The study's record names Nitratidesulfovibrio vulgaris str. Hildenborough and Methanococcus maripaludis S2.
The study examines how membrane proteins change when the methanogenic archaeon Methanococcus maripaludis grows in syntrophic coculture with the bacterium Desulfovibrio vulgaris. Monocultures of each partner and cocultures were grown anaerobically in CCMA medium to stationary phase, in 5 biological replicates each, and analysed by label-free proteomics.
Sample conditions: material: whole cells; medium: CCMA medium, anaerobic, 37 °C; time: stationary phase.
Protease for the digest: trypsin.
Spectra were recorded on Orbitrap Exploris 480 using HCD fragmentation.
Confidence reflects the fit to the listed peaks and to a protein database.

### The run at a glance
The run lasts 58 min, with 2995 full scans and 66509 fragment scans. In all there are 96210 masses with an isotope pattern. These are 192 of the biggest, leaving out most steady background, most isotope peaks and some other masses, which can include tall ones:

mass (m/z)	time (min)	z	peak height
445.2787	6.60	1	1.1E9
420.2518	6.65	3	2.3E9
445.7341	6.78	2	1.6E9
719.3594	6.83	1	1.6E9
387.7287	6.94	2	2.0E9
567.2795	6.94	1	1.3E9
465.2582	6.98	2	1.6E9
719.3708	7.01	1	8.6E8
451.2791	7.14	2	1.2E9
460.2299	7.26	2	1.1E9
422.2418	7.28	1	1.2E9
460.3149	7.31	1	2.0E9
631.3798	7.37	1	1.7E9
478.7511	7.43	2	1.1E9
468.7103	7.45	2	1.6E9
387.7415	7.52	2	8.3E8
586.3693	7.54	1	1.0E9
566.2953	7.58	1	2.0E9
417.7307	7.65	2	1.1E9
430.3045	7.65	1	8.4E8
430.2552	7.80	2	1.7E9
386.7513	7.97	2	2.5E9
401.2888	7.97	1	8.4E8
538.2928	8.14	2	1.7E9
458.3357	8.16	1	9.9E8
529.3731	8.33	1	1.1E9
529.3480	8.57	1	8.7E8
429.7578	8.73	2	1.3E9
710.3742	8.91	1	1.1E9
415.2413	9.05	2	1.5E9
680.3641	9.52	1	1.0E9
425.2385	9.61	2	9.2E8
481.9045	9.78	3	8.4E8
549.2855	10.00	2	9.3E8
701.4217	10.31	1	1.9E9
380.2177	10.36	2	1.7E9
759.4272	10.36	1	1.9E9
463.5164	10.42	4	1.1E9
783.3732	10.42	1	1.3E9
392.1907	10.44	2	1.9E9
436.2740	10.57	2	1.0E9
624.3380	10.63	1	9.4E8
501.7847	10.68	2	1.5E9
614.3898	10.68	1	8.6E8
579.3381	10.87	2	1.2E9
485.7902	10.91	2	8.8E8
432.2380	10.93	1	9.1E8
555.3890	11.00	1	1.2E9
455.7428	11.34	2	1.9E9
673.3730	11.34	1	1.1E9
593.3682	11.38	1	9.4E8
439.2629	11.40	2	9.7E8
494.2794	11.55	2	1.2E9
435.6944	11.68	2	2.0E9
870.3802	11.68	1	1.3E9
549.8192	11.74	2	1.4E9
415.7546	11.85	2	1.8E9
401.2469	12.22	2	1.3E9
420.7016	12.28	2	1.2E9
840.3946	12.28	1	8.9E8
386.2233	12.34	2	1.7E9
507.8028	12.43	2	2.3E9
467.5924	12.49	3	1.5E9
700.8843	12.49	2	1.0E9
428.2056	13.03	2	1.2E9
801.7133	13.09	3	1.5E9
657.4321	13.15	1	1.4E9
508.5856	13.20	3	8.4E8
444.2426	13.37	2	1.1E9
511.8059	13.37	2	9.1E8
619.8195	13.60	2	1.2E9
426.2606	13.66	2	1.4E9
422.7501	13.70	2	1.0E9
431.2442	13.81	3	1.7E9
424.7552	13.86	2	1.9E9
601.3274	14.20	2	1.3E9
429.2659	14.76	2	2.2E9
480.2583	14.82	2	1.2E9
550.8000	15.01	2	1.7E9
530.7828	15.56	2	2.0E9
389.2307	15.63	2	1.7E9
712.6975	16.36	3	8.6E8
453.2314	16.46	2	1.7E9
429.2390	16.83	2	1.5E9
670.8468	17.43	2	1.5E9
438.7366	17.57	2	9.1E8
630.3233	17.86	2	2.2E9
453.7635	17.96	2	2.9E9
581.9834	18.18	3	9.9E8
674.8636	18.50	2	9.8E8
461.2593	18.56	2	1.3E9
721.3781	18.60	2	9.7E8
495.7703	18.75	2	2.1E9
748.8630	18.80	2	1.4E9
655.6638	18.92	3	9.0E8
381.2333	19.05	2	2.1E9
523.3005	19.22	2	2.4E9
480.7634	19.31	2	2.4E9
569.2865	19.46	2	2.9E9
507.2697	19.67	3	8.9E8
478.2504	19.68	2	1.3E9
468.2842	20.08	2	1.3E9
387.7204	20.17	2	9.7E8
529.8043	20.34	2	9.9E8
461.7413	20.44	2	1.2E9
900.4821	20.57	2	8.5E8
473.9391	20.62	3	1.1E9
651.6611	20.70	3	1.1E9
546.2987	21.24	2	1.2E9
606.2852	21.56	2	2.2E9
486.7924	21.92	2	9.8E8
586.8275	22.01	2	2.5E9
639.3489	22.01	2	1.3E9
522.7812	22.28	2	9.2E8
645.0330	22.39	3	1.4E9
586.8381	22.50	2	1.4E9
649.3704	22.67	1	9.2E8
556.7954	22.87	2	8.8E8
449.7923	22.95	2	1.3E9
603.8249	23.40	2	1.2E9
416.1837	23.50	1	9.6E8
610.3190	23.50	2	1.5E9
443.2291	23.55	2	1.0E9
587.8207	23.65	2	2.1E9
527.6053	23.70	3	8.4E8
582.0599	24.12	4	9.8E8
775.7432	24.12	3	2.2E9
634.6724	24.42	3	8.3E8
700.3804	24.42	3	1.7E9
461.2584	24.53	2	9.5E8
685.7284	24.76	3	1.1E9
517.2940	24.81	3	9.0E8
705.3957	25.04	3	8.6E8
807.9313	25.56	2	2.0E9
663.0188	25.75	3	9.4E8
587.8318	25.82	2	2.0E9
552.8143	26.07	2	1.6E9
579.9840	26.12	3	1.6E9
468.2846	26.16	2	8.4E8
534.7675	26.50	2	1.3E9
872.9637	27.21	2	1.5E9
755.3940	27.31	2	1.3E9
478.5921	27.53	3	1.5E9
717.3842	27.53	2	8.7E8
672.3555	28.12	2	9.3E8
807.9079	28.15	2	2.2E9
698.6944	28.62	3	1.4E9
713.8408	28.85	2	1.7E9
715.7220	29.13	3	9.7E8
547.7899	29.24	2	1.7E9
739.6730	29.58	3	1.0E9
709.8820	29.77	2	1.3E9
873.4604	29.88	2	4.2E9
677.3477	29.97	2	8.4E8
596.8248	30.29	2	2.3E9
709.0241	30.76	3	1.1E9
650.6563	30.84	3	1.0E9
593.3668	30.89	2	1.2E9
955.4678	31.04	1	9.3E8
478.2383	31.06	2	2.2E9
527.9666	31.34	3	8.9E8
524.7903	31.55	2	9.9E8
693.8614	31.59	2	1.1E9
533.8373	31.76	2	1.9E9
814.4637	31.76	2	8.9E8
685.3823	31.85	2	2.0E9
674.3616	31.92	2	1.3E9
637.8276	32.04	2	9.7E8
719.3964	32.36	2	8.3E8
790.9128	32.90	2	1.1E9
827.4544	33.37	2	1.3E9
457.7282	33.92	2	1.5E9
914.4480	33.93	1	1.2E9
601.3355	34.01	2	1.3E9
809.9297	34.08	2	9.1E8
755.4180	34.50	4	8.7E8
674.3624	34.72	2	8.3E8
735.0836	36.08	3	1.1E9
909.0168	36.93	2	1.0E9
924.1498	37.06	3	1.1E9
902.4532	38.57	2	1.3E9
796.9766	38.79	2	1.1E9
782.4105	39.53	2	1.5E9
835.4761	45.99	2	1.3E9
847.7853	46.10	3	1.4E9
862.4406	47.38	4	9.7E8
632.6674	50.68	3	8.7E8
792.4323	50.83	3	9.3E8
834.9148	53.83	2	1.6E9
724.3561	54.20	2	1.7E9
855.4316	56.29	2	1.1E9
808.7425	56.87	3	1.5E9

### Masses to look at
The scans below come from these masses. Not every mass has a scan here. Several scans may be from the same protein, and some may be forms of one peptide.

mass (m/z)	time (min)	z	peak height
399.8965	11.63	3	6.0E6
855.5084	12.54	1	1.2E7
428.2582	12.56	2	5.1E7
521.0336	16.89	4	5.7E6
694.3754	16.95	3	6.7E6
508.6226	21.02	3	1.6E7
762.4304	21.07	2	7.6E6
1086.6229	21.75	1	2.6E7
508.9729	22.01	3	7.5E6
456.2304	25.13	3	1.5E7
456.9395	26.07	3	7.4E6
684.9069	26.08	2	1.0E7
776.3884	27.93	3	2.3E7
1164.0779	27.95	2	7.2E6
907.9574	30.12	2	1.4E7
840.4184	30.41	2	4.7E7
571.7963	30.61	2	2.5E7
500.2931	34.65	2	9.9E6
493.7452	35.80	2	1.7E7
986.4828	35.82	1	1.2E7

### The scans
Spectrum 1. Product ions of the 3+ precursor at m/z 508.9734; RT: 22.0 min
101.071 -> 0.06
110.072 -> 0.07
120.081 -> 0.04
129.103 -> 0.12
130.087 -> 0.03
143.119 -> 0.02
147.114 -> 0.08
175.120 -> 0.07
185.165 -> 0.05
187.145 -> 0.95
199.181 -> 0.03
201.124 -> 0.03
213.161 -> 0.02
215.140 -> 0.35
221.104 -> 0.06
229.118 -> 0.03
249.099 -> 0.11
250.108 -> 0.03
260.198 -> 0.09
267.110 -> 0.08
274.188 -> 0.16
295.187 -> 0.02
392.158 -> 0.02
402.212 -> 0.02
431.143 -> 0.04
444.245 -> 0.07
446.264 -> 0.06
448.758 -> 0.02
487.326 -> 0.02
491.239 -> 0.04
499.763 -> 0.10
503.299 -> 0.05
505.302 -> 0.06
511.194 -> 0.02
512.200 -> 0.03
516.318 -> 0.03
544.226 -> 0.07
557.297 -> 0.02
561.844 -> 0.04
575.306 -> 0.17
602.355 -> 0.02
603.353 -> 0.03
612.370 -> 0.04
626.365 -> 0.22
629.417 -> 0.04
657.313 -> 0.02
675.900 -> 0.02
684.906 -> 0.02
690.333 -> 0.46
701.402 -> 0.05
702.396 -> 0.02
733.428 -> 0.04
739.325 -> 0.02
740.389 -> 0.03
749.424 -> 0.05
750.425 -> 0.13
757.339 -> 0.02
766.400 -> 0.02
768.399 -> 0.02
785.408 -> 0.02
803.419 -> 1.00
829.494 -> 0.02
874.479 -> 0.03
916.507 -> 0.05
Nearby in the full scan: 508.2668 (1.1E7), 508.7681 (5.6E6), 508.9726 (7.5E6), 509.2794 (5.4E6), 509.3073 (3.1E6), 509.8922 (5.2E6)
Annotation: 175.120: y1, 274.188: y2, 516.318: y4, 684.906: y12(2+), 448.758: b8(2+), 505.302: b9(2+), 561.844: b10(2+), 626.365: b11(2+), 675.900: b12(2+), 612.370: y5-NH3, 766.400: b7-NH3, 503.299: parent-NH3(3+), 101.071: Q immonium
Best match: RGDRVQAIIIEVR
Posterior probability: 90%
Lower-ranked matches: none found

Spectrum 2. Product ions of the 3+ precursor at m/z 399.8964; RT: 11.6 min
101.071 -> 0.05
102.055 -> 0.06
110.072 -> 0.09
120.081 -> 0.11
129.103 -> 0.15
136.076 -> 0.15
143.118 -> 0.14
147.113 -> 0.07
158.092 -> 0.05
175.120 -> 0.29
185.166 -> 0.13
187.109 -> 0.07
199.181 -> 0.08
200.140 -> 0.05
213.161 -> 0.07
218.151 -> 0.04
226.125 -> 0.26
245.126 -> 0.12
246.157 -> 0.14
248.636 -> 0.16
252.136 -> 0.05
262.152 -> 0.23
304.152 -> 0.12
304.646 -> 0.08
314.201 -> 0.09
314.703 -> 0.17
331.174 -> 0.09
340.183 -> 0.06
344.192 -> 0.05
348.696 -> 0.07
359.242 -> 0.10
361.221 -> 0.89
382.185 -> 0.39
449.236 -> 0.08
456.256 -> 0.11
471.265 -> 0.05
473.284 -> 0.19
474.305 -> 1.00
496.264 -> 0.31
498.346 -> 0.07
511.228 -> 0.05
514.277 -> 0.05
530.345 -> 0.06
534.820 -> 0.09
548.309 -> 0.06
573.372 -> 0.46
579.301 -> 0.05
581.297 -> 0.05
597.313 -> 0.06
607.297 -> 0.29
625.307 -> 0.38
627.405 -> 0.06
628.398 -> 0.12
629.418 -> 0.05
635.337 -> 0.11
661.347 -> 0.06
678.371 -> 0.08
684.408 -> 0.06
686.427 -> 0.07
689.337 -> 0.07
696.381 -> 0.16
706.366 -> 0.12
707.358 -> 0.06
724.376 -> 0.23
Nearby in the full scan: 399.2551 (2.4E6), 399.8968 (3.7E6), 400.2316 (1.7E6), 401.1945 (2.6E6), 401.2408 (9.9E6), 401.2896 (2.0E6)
Annotation: 175.120: y1, 262.152: y2, 361.221: y3, 474.305: y4, 573.372: y5, 534.820: y10(2+), 625.307: b6, 724.376: b7, 158.092: y1-NH3, 245.126: y2-NH3, 344.192: y3-NH3, 684.408: y6-NH3, 382.185: b4-H2O, 607.297: b6-H2O, 304.152: b6-H2O(2+), 304.646: b6-NH3(2+), 706.366: b7-H2O, 102.055: a1, 597.313: a6, 696.381: a7, 185.166: VI-CO internal, 187.109: VS internal, 213.161: VI internal, 101.071: Q immonium
Best match: EGRGPQVIVSR
Posterior probability: 99%
Lower-ranked matches: none found

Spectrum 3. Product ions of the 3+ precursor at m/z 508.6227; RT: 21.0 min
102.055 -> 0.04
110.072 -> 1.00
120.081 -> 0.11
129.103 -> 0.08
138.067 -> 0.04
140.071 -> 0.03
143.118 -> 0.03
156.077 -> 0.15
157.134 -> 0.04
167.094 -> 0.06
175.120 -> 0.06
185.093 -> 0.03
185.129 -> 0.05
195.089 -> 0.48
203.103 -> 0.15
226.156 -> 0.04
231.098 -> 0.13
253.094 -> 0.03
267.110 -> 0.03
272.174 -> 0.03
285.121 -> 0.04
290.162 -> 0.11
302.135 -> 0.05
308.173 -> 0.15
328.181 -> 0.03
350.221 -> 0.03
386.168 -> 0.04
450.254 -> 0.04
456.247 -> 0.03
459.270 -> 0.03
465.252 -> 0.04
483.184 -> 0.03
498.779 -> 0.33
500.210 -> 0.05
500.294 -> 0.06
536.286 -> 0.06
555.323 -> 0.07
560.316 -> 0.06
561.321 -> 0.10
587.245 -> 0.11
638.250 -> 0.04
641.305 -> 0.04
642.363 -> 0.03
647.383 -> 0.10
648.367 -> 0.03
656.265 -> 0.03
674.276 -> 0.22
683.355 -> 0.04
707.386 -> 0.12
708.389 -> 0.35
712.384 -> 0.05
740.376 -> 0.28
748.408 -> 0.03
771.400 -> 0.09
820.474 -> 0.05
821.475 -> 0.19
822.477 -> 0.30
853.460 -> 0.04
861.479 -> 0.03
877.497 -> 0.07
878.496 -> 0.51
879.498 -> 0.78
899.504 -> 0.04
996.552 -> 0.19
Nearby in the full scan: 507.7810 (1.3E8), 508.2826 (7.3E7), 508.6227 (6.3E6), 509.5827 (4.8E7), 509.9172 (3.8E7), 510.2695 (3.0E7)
Annotation: 175.120: y1, 272.174: y2, 642.363: y5, 771.400: y6, 899.504: y7, 450.254: y7(2+), 996.552: y8, 498.779: y8(2+), 555.323: y9(2+), 647.383: y11(2+), 231.098: b2, 302.135: b3, 203.103: a2, 102.055: E immonium
Best match: TEALLPKEEQIPR
Posterior probability: 99%
Lower-ranked matches: none found
Probably co-isolated: VLHDAFGLSSNTEH, 3+, precursor 509.58. Ions: 156.077: y1, 285.121: y2, 350.221: b3, 386.168: y3, 500.210: y4, 536.286: b5, 587.245: y5, 674.276: y6, 683.355: b6, 740.376: b7, 853.460: b8

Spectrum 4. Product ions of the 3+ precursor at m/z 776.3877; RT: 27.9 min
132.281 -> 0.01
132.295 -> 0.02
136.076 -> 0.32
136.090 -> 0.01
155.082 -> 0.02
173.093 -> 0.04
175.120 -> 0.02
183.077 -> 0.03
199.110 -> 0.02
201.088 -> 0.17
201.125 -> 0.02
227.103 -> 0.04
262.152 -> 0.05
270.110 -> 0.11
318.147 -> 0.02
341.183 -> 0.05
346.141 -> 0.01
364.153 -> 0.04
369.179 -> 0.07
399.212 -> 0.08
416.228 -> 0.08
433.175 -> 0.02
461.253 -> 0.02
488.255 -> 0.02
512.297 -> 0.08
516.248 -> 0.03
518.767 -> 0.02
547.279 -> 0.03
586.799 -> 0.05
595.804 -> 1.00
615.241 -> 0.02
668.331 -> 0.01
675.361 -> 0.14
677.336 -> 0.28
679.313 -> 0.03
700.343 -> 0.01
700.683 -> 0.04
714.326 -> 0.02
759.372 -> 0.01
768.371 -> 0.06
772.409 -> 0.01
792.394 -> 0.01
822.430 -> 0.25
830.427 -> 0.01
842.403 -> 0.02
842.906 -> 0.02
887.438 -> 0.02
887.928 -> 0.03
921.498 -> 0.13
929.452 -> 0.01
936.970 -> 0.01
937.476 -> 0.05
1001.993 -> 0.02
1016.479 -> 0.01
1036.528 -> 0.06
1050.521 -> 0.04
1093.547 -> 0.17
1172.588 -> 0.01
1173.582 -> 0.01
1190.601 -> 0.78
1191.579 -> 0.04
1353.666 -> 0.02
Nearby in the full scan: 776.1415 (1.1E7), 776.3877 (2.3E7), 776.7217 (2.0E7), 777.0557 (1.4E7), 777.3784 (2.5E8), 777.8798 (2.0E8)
Annotation: 175.120: y1, 262.152: y2, 416.228: y4, 772.409: y15(2+), 887.438: y17(2+), 936.970: y18(2+), 201.125: a2
Best match: EVPEVDDGTVQIMGVARDPGSR
Posterior probability: 90%
Lower-ranked matches: none found

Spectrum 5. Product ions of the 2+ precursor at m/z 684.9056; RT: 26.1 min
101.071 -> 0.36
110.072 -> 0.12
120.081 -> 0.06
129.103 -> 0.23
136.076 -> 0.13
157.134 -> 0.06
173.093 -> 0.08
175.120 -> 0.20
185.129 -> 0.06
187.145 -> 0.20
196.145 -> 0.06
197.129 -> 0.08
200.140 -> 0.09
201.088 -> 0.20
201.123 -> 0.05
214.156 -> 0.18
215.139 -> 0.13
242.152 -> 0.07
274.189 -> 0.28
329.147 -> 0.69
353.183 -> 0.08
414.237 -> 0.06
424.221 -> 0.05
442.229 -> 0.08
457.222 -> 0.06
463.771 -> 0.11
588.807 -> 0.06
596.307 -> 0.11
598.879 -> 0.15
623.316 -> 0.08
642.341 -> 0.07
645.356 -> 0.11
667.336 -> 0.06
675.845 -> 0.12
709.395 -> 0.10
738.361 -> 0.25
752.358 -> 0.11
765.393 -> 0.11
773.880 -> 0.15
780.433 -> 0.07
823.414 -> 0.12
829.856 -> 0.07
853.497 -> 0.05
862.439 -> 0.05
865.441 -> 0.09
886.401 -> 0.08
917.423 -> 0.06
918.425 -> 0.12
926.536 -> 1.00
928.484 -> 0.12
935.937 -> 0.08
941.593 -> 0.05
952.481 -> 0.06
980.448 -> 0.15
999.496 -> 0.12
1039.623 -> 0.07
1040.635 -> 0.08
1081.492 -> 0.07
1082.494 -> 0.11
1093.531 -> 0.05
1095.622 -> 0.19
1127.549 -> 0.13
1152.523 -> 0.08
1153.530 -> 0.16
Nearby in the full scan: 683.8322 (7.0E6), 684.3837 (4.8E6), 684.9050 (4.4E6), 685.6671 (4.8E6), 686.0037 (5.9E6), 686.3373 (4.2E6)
Annotation: 175.120: y1, 274.189: y2, 598.879: y10(2+), 853.497: b8, 1095.622: b10, 101.071: Q immonium
Best match: GDRVQAIIIEVR
Posterior probability: 90%
Lower-ranked matches: none found
Probably co-isolated: AEQIPAVQEALAK, 2+, precursor 684.39. Ions: 201.088: b2, 329.147: b3, 442.229: b4, 709.395: b7, 926.536: y9, 1039.623: y10

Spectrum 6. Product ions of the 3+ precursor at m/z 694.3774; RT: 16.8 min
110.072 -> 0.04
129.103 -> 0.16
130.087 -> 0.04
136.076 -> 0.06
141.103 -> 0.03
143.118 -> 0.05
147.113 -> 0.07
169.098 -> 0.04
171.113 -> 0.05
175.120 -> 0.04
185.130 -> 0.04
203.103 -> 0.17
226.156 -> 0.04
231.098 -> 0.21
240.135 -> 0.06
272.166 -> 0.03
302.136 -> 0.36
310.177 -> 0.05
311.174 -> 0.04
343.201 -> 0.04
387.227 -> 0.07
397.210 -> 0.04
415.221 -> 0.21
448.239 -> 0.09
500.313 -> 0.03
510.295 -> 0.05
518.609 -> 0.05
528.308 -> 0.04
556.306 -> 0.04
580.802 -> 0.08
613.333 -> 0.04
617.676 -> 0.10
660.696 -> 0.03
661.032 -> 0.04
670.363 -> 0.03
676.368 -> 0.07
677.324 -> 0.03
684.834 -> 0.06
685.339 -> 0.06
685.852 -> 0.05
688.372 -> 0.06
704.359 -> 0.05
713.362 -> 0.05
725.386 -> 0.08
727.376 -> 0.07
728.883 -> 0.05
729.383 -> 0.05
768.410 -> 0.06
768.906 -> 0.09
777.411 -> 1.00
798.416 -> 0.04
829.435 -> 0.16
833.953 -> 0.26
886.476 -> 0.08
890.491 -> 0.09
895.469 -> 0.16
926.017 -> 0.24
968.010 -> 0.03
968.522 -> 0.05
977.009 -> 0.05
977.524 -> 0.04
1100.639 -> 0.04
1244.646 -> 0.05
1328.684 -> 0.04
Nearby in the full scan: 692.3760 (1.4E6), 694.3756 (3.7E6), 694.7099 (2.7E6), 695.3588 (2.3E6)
Relative to scan 3, the neutral mass is about 557.26 Da heavier. The peaks in common include scan 3's b2 and b3. Moved by the same mass, divided by the ion's charge: that scan's y2 to 829.435 (y6 here), y7(2+) to 728.883 (y11(2+) here), y8(2+) to 777.411 (y12(2+) here), y9(2+) to 833.953 (y13(2+) here), y11(2+) to 926.017 (y15(2+) here).
Annotation: 147.113: y1, 310.177: y2, 829.435: y6, 728.883: y11(2+), 777.411: y12(2+), 833.953: y13(2+), 890.491: y14(2+), 926.017: y15(2+), 617.676: y15(3+), 660.696: y16(3+), 231.098: b2, 302.136: b3, 415.221: b4, 528.308: b5, 886.476: b15(2+), 968.010: b16(2+), 129.103: y1-H2O, 130.087: y1-NH3, 768.410: y12-H2O(2+), 397.210: b4-H2O, 510.295: b5-H2O, 203.103: a2, 387.227: a4, 500.313: a5, 688.372: parent-H2O(3+), 185.130: AL internal, 226.156: PK internal, 725.386: PKEEQI internal, 110.072: H immonium, 136.076: Y immonium, 661.032: y16(3+)+i, 729.383: y11(2+)+i, 768.906: y12-H2O(2+)+i
Best match: TEALLPKEEQIPREHYK
Posterior probability: 99%
Lower-ranked matches: none found

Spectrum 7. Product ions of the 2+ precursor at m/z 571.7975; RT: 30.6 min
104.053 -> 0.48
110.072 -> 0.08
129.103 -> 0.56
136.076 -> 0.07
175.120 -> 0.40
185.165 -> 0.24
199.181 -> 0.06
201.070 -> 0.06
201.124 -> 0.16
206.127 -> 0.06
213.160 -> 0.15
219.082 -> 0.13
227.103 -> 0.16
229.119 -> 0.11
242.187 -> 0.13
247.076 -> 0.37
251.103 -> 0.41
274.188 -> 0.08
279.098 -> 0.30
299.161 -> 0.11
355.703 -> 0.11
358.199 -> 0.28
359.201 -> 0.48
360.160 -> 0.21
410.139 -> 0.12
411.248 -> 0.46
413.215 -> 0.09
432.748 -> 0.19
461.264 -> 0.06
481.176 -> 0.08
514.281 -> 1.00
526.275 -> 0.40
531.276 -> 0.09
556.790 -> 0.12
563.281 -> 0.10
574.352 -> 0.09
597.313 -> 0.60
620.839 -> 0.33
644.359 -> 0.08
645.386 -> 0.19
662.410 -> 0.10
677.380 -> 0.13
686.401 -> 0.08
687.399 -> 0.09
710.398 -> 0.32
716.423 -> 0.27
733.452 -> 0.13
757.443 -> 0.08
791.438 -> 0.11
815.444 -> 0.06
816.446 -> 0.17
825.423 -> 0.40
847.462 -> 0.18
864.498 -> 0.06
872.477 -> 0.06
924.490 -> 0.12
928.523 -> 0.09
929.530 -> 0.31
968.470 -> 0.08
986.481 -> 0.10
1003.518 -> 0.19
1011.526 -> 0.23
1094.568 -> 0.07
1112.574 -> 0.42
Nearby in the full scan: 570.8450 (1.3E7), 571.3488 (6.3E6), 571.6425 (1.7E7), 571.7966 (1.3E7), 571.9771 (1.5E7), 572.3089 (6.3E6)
Annotation: 175.120: y1, 662.410: y5, 733.452: y6, 864.498: y7, 432.748: y7(2+), 514.281: y8(2+), 279.098: b2, 410.139: b3, 481.176: b4, 968.470: b8, 461.264: y3-NH3, 574.352: y4-NH3, 645.386: y5-NH3, 716.423: y6-NH3, 847.462: y7-NH3, 251.103: a2, 563.281: parent-NH3(2+), 104.053: M immonium, 136.076: Y immonium
Best match: DYMAALFRR
Posterior probability: 99%
Lower-ranked matches: none found
Probably co-isolated: MDILKTSVDLADHVR, 3+, precursor 571.64. Ions: 247.076: b2, 274.188: y2, 360.160: b3, 411.248: y3, 526.275: y4, 597.313: y5, 710.398: y6, 825.423: y7, 924.490: y8, 1003.518: b9, 1011.526: y9, 1112.574: y10

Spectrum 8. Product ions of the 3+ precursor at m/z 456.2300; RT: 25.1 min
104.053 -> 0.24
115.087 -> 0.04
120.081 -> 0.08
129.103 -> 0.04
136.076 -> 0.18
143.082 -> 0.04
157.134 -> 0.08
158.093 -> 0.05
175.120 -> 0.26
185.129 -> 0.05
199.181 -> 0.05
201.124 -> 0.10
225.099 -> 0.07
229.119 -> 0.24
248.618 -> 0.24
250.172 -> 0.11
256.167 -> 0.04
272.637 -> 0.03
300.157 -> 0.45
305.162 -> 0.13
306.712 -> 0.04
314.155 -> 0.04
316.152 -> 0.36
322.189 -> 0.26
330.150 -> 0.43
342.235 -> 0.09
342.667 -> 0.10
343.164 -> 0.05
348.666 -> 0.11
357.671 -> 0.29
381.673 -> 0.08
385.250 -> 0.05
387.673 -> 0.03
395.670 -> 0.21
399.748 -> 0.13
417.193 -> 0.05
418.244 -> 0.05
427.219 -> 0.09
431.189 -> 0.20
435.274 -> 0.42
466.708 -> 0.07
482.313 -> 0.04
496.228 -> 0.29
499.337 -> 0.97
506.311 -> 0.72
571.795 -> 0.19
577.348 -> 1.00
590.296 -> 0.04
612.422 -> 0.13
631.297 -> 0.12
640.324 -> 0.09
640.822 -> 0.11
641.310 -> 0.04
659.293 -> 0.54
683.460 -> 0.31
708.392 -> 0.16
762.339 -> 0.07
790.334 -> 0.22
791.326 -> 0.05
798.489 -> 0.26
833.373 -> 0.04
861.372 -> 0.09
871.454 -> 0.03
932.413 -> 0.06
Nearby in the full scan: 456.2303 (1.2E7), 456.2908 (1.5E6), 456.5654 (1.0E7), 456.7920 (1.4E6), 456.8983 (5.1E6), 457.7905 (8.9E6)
Annotation: 175.120: y1, 322.189: y2, 435.274: y3, 506.311: y4, 577.348: y5, 708.392: y6, 871.454: y7, 571.795: y9(2+), 640.324: y10(2+), 427.219: y10(3+), 225.099: b2, 496.228: b4, 248.618: b4(2+), 659.293: b5, 330.150: b5(2+), 790.334: b6, 395.670: b6(2+), 861.372: b7, 431.189: b7(2+), 932.413: b8, 466.708: b8(2+), 158.093: y1-NH3, 305.162: y2-NH3, 418.244: y3-NH3, 631.297: a5, 762.339: a6, 833.373: a7, 115.087: AA-CO internal, 143.082: AA internal, 157.134: AL-CO internal, 185.129: AL internal, 256.167: AAL internal, 104.053: M immonium, 120.081: F immonium, 136.076: Y immonium, 640.822: y10(2+)+i
Best match: SHRDYMAALFR
Posterior probability: 99%
Lower-ranked matches: none found

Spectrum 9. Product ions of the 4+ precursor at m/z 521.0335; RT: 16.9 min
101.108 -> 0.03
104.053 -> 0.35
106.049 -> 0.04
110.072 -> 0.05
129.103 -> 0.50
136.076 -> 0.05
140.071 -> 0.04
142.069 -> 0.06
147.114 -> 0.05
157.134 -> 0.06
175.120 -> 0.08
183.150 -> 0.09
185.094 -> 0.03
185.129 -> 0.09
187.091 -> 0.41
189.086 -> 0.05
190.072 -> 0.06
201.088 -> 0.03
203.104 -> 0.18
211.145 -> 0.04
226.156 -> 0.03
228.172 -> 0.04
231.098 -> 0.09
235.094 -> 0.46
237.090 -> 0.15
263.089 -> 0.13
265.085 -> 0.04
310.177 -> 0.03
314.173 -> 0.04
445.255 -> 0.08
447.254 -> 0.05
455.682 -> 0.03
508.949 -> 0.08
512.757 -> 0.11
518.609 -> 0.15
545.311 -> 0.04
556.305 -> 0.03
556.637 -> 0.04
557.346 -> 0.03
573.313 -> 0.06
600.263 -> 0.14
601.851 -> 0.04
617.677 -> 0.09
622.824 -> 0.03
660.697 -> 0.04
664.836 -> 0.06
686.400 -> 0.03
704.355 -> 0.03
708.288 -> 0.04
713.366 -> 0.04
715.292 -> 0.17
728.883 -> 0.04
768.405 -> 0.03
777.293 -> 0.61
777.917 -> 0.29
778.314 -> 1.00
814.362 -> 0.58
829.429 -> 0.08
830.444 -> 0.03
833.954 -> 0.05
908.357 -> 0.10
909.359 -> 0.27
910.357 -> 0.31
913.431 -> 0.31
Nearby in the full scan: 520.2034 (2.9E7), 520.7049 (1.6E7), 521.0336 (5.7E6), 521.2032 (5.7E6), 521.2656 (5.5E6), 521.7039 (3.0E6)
Same neutral mass as scan 6, at another charge and at about the same time. Recurring here: that scan's b2, y1, y2, y6, y11(2+), y13(2+), y15(3+) and y16(3+).
Annotation: 147.114: y1, 310.177: y2, 829.429: y6, 664.836: y10(2+), 728.883: y11(2+), 518.609: y12(3+), 833.954: y13(2+), 556.305: y13(3+), 617.677: y15(3+), 660.697: y16(3+), 231.098: b2, 129.103: y1-H2O, 768.405: y12-H2O(2+), 203.104: a2, 101.108: K immonium, 110.072: H immonium, 136.076: Y immonium, 556.637: y13(3+)+i
Best match: TEALLPKEEQIPREHYK
Posterior probability: 90%
Lower-ranked matches: none found
Probably co-isolated: KVVDYMMR, 2+, precursor 521.27. Ions: 175.120: y1, 228.172: b2, 600.263: y4, 715.292: y5, 814.362: y6, 913.431: y7

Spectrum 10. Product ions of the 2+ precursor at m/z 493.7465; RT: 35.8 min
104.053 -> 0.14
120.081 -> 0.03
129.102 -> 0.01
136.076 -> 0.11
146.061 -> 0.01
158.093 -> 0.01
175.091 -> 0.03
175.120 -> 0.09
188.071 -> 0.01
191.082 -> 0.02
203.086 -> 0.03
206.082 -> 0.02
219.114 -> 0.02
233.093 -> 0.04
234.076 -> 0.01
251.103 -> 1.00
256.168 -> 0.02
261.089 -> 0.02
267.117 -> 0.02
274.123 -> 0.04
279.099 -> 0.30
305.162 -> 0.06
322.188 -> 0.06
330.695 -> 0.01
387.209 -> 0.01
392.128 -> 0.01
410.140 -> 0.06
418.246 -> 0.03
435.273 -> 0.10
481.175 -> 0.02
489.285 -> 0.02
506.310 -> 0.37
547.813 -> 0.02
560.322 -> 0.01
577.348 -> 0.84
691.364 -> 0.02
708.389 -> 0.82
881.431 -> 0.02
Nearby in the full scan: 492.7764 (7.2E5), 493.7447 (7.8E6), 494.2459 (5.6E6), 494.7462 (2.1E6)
Relative to scan 7, this peptide measures about 156.10 Da lighter. Shared peaks include that scan's b2, b3, b4 and y1. Moved by the same mass: that scan's y5 to 506.310 (y4 here), y6 to 577.348 (y5 here), y7 to 708.389 (y6 here).
Annotation: 175.120: y1, 322.188: y2, 435.273: y3, 506.310: y4, 577.348: y5, 708.389: y6, 279.099: b2, 410.140: b3, 481.175: b4, 158.093: y1-NH3, 305.162: y2-NH3, 418.246: y3-NH3, 489.285: y4-NH3, 560.322: y5-NH3, 691.364: y6-NH3, 261.089: b2-H2O, 392.128: b3-H2O, 251.103: a2, 175.091: MA-CO internal, 203.086: MA internal, 256.168: AAL internal, 274.123: MAA internal, 387.209: MAAL internal, 104.053: M immonium, 120.081: F immonium, 136.076: Y immonium
Best match: DYMAALFR
Posterior probability: 99%
Lower-ranked matches: none found

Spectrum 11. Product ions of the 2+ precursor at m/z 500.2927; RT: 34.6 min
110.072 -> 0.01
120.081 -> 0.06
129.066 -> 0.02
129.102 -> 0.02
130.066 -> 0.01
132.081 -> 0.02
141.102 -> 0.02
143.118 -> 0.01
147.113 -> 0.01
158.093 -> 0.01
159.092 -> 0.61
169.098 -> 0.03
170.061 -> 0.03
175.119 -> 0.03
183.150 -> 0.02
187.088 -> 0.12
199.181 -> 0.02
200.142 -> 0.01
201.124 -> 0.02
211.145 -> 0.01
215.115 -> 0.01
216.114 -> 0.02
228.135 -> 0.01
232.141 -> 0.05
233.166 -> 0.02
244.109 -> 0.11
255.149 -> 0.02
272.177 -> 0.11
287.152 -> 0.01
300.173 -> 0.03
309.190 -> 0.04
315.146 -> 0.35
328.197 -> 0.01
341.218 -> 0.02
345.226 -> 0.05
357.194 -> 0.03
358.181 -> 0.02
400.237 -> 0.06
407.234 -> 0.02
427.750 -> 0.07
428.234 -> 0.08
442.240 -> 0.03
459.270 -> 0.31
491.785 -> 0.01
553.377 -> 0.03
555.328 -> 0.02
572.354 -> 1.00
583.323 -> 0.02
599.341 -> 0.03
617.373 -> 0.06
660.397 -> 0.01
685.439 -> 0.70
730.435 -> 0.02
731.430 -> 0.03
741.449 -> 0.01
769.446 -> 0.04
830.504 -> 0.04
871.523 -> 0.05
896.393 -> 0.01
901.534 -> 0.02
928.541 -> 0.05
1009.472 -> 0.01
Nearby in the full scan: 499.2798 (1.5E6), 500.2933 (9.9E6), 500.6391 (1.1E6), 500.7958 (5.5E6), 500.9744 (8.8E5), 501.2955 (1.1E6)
Annotation: 175.119: y1, 232.141: y2, 345.226: y3, 459.270: y4, 572.354: y5, 685.439: y6, 871.523: y7, 928.541: y8, 129.066: b2, 315.146: b3, 428.234: b4, 158.093: y1-NH3, 215.115: y2-NH3, 328.197: y3-NH3, 442.240: y4-NH3, 555.328: y5-NH3, 427.750: y7-NH3(2+), 287.152: a3, 400.237: a4, 491.785: parent-NH3(2+), 200.142: IN-CO internal, 216.114: GW-CO internal, 228.135: IN internal, 244.109: GW internal, 272.177: WI-CO internal, 300.173: WI internal, 341.218: IIN internal, 357.194: GWI internal, 159.092: W immonium
Best match: AGWIINLGR
Posterior probability: 99%
Lower-ranked matches: none found

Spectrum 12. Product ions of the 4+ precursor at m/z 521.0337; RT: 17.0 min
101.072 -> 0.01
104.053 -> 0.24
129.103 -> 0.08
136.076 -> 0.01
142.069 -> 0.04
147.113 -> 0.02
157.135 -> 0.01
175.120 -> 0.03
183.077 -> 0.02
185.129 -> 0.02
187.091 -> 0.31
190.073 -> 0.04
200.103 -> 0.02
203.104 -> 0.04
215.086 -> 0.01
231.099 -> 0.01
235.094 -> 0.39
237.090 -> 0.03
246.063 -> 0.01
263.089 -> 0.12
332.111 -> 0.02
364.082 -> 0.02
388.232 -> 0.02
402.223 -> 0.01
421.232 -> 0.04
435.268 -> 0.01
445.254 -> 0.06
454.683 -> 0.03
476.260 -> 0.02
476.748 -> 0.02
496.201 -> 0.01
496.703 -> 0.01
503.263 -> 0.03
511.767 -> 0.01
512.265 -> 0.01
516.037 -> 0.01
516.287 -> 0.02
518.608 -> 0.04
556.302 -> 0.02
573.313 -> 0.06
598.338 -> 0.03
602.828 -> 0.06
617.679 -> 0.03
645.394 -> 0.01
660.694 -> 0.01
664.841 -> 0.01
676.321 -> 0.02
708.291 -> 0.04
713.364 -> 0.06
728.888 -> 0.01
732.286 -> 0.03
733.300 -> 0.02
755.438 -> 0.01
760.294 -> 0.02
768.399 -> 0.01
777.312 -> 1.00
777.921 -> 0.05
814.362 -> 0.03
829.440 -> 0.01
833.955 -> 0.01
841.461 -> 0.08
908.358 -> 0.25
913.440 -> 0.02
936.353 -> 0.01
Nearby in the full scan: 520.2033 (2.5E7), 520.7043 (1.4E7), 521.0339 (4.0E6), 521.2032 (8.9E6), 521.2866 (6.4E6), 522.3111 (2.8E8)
Same precursor as scan 9 and at about the same time. Recurring here: that scan's y6, y10(2+), y11(2+), y12(3+), y13(2+), y13(3+), y15(3+) and y16(3+).
Annotation: 147.113: y1, 829.440: y6, 664.841: y10(2+), 728.888: y11(2+), 518.608: y12(3+), 833.955: y13(2+), 556.302: y13(3+), 617.679: y15(3+), 660.694: y16(3+), 231.099: b2, 129.103: y1-H2O, 768.399: y12-H2O(2+), 203.104: a2, 101.072: Q immonium, 136.076: Y immonium
Best match: TEALLPKEEQIPREHYK
Posterior probability: 90%
Lower-ranked matches: none found

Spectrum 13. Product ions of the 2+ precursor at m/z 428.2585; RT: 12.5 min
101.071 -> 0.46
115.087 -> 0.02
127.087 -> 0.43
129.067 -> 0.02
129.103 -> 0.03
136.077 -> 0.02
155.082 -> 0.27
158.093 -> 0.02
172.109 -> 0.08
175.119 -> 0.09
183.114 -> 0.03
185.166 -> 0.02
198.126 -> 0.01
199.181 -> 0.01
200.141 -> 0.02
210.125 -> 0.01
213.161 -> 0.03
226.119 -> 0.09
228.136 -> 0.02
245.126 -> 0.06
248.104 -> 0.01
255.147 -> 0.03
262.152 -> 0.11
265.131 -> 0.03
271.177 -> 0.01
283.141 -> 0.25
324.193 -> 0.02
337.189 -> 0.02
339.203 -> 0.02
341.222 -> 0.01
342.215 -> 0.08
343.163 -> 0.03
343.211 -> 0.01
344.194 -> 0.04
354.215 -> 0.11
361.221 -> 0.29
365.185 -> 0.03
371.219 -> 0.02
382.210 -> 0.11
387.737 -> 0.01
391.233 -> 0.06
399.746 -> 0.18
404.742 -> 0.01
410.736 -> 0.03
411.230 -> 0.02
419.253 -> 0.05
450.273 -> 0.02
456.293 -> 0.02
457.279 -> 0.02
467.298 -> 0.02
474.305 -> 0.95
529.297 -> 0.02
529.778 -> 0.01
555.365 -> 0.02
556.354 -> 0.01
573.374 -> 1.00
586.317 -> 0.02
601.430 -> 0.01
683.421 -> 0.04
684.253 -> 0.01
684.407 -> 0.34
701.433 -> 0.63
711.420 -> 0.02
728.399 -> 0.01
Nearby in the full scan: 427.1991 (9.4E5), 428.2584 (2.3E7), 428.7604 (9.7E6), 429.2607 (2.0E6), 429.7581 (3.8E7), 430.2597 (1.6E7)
Compared with scan 2, this peptide measures about 342.16 Da lighter. Shared peaks include scan 2's y1, y2, y3, y4 and y5. Shifted by that mass: scan 2's b6 to 283.141 (b3 here), b7 to 382.210 (b4 here).
Annotation: 175.119: y1, 262.152: y2, 361.221: y3, 474.305: y4, 573.374: y5, 701.433: y6, 399.746: y7(2+), 155.082: b2, 283.141: b3, 382.210: b4, 158.093: y1-NH3, 245.126: y2-NH3, 343.211: y3-H2O, 344.194: y3-NH3, 456.293: y4-H2O, 457.279: y4-NH3, 555.365: y5-H2O, 683.421: y6-H2O, 684.407: y6-NH3, 342.215: y6-H2O(2+), 391.233: y7-NH3(2+), 265.131: b3-H2O, 365.185: b4-NH3, 127.087: a2, 255.147: a3, 354.215: a4, 419.253: parent-H2O(2+), 185.166: VI-CO internal, 198.126: PQ-CO internal, 200.141: QV-CO internal, 213.161: VI internal, 226.119: PQ internal, 228.136: QV internal, 341.222: QVI internal, 101.071: Q immonium
Best match: GPQVIVSR
Posterior probability: 99%
Lower-ranked matches: none found

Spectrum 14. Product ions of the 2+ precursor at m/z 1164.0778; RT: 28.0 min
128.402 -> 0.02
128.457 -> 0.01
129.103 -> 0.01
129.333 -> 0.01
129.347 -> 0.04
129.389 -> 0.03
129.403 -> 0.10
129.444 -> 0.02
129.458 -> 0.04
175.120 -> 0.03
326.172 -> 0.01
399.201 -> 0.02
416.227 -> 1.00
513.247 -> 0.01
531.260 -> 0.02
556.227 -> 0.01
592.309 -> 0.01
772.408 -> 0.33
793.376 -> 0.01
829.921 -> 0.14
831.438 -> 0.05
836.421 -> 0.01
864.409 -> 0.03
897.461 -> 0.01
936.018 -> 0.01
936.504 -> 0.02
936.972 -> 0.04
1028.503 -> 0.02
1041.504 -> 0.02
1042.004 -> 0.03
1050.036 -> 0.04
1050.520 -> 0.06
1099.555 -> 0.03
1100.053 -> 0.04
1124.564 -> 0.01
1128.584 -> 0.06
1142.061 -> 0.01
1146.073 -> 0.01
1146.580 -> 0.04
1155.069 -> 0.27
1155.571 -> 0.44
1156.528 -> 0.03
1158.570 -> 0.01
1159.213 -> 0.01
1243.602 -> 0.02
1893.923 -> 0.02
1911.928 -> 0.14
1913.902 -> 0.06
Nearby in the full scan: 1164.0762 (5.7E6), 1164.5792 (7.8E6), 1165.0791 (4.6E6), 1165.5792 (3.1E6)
The same neutral mass as scan 4, in a different charge state and at about the same time. Shared peaks include that scan's y1, y4, y15(2+) and y18(2+).
Annotation: 175.120: y1, 416.227: y4, 531.260: y5, 772.408: y15(2+), 829.921: y16(2+), 936.972: y18(2+), 1099.555: y21(2+), 326.172: b3, 1911.928: b18, 399.201: y4-NH3, 513.247: y5-H2O, 897.461: y9-NH3, 1028.503: y10-NH3, 1041.504: y20-NH3(2+), 1893.923: b18-H2O, 1155.069: parent-H2O(2+), 1155.571: parent-NH3(2+), 556.227: PEVDD internal, 1042.004: y20-NH3(2+)+i, 1100.053: y21(2+)+i
Best match: EVPEVDDGTVQIMGVARDPGSR
Posterior probability: 90%
Lower-ranked matches: none found

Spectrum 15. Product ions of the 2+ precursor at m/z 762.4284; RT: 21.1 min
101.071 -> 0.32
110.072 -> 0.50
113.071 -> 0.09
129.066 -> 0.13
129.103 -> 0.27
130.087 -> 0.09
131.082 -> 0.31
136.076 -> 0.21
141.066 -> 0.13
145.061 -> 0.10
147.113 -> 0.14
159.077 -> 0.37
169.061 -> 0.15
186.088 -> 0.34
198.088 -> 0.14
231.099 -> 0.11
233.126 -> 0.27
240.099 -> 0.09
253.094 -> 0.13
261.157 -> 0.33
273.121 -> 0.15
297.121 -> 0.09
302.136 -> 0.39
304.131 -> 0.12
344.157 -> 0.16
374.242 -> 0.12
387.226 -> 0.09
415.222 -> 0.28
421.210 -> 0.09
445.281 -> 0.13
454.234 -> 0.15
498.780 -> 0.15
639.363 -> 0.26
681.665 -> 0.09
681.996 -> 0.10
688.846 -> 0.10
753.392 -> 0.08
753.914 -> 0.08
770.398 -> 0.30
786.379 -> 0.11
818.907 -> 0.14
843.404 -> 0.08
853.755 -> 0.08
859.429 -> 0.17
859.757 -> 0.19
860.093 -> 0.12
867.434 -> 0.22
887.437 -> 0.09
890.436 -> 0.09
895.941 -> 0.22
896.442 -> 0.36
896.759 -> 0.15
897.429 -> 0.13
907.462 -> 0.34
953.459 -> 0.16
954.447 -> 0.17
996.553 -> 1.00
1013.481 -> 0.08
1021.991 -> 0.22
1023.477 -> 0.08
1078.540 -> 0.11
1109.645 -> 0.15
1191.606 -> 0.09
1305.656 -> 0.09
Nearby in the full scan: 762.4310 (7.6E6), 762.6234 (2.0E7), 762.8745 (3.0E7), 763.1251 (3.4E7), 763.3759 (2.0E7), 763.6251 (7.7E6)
The same neutral mass as scan 3, at another charge and at about the same time. Shared peaks include that scan's b2, b3, y8 and y8(2+).
Annotation: 996.553: y8, 498.780: y8(2+), 1109.645: y9, 231.099: b2, 302.136: b3, 415.222: b4, 753.392: y6-H2O, 387.226: a4, 753.914: parent-NH3(2+), 101.071: Q immonium
Best match: TEALLPKEEQIPR
Posterior probability: 90%
Lower-ranked matches: none found

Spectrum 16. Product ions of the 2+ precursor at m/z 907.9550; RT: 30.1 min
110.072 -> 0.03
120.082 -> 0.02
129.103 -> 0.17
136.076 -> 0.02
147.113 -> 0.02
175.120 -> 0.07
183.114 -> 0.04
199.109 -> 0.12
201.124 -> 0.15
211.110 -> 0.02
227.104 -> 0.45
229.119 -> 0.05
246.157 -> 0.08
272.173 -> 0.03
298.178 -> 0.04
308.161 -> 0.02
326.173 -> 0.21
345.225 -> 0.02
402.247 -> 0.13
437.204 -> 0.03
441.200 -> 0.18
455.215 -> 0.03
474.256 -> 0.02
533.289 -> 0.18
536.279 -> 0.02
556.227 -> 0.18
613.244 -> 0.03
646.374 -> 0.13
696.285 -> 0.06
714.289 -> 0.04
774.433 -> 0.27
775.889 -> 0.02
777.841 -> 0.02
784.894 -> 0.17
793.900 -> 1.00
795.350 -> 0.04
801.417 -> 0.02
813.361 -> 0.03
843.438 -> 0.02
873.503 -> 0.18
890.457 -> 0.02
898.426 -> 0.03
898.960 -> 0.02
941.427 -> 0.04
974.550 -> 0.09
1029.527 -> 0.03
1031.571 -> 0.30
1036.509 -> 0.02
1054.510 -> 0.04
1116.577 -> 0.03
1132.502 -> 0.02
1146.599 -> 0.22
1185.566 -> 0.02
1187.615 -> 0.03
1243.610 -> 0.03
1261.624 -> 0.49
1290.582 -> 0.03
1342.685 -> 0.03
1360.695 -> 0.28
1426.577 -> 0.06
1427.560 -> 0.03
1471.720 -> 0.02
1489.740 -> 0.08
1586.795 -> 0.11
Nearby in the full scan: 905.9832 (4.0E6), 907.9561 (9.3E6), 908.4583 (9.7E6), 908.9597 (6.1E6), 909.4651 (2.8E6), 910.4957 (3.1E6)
Relative to scan 14, the neutral mass is about 512.25 Da lighter. Shared peaks include scan 14's b3 and y1. Moved by the same mass, divided by the ion's charge: that scan's y21(2+) to 843.438 (y16(2+) here).
Annotation: 175.120: y1, 246.157: y2, 345.225: y3, 402.247: y4, 533.289: y5, 646.374: y6, 774.433: y7, 873.503: y8, 974.550: y9, 1031.571: y10, 1146.599: y11, 1261.624: y12, 1360.695: y13, 1489.740: y14, 1586.795: y15, 793.900: y15(2+), 843.438: y16(2+), 229.119: b2, 326.173: b3, 455.215: b4, 1243.610: y12-H2O, 1342.685: y13-H2O, 1471.720: y14-H2O, 784.894: y15-H2O(2+), 211.110: b2-H2O, 308.161: b3-H2O, 437.204: b4-H2O, 536.279: b5-H2O, 201.124: a2, 298.178: a3, 199.109: PE-CO internal, 227.104: PE internal, 441.200: PEVD internal, 556.227: PEVDD internal
Best match: EVPEVDDGTVQIMGVAR
Posterior probability: 99%
Lower-ranked matches: none found

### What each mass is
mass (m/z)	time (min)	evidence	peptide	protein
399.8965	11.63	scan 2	EGRGPQVIVSR	nusA
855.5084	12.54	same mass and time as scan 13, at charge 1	GPQVIVSR	nusA
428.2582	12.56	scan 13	GPQVIVSR	nusA
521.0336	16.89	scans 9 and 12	TEALLPKEEQIPREHYK	nusA
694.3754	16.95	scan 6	TEALLPKEEQIPREHYK	nusA
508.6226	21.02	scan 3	TEALLPKEEQIPR	nusA
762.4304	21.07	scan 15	TEALLPKEEQIPR	nusA
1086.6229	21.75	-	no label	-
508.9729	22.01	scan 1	RGDRVQAIIIEVR	nusA
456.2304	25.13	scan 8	SHRDYMAALFR	nusA
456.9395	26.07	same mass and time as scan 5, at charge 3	GDRVQAIIIEVR	nusA
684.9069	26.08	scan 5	GDRVQAIIIEVR	nusA
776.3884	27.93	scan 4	EVPEVDDGTVQIMGVARDPGSR	nusA
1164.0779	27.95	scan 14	EVPEVDDGTVQIMGVARDPGSR	nusA
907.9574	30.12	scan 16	EVPEVDDGTVQIMGVAR	nusA
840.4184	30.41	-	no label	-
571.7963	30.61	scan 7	DYMAALFRR	nusA
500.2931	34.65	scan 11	AGWIINLGR	nusA
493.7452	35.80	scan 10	DYMAALFR	nusA
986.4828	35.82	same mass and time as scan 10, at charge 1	DYMAALFR	nusA

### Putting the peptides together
- Scans 1, 2, 3, 4, 5, 6, 7, 8, 9, 10, 11, 12, 13, 14, 15 and 16: 12 peptides of Transcription termination/antitermination protein NusA (nusA, Q72EQ9, Nitratidesulfovibrio vulgaris). These scans cover residues 152-190 and 192-236 of its 428 residues.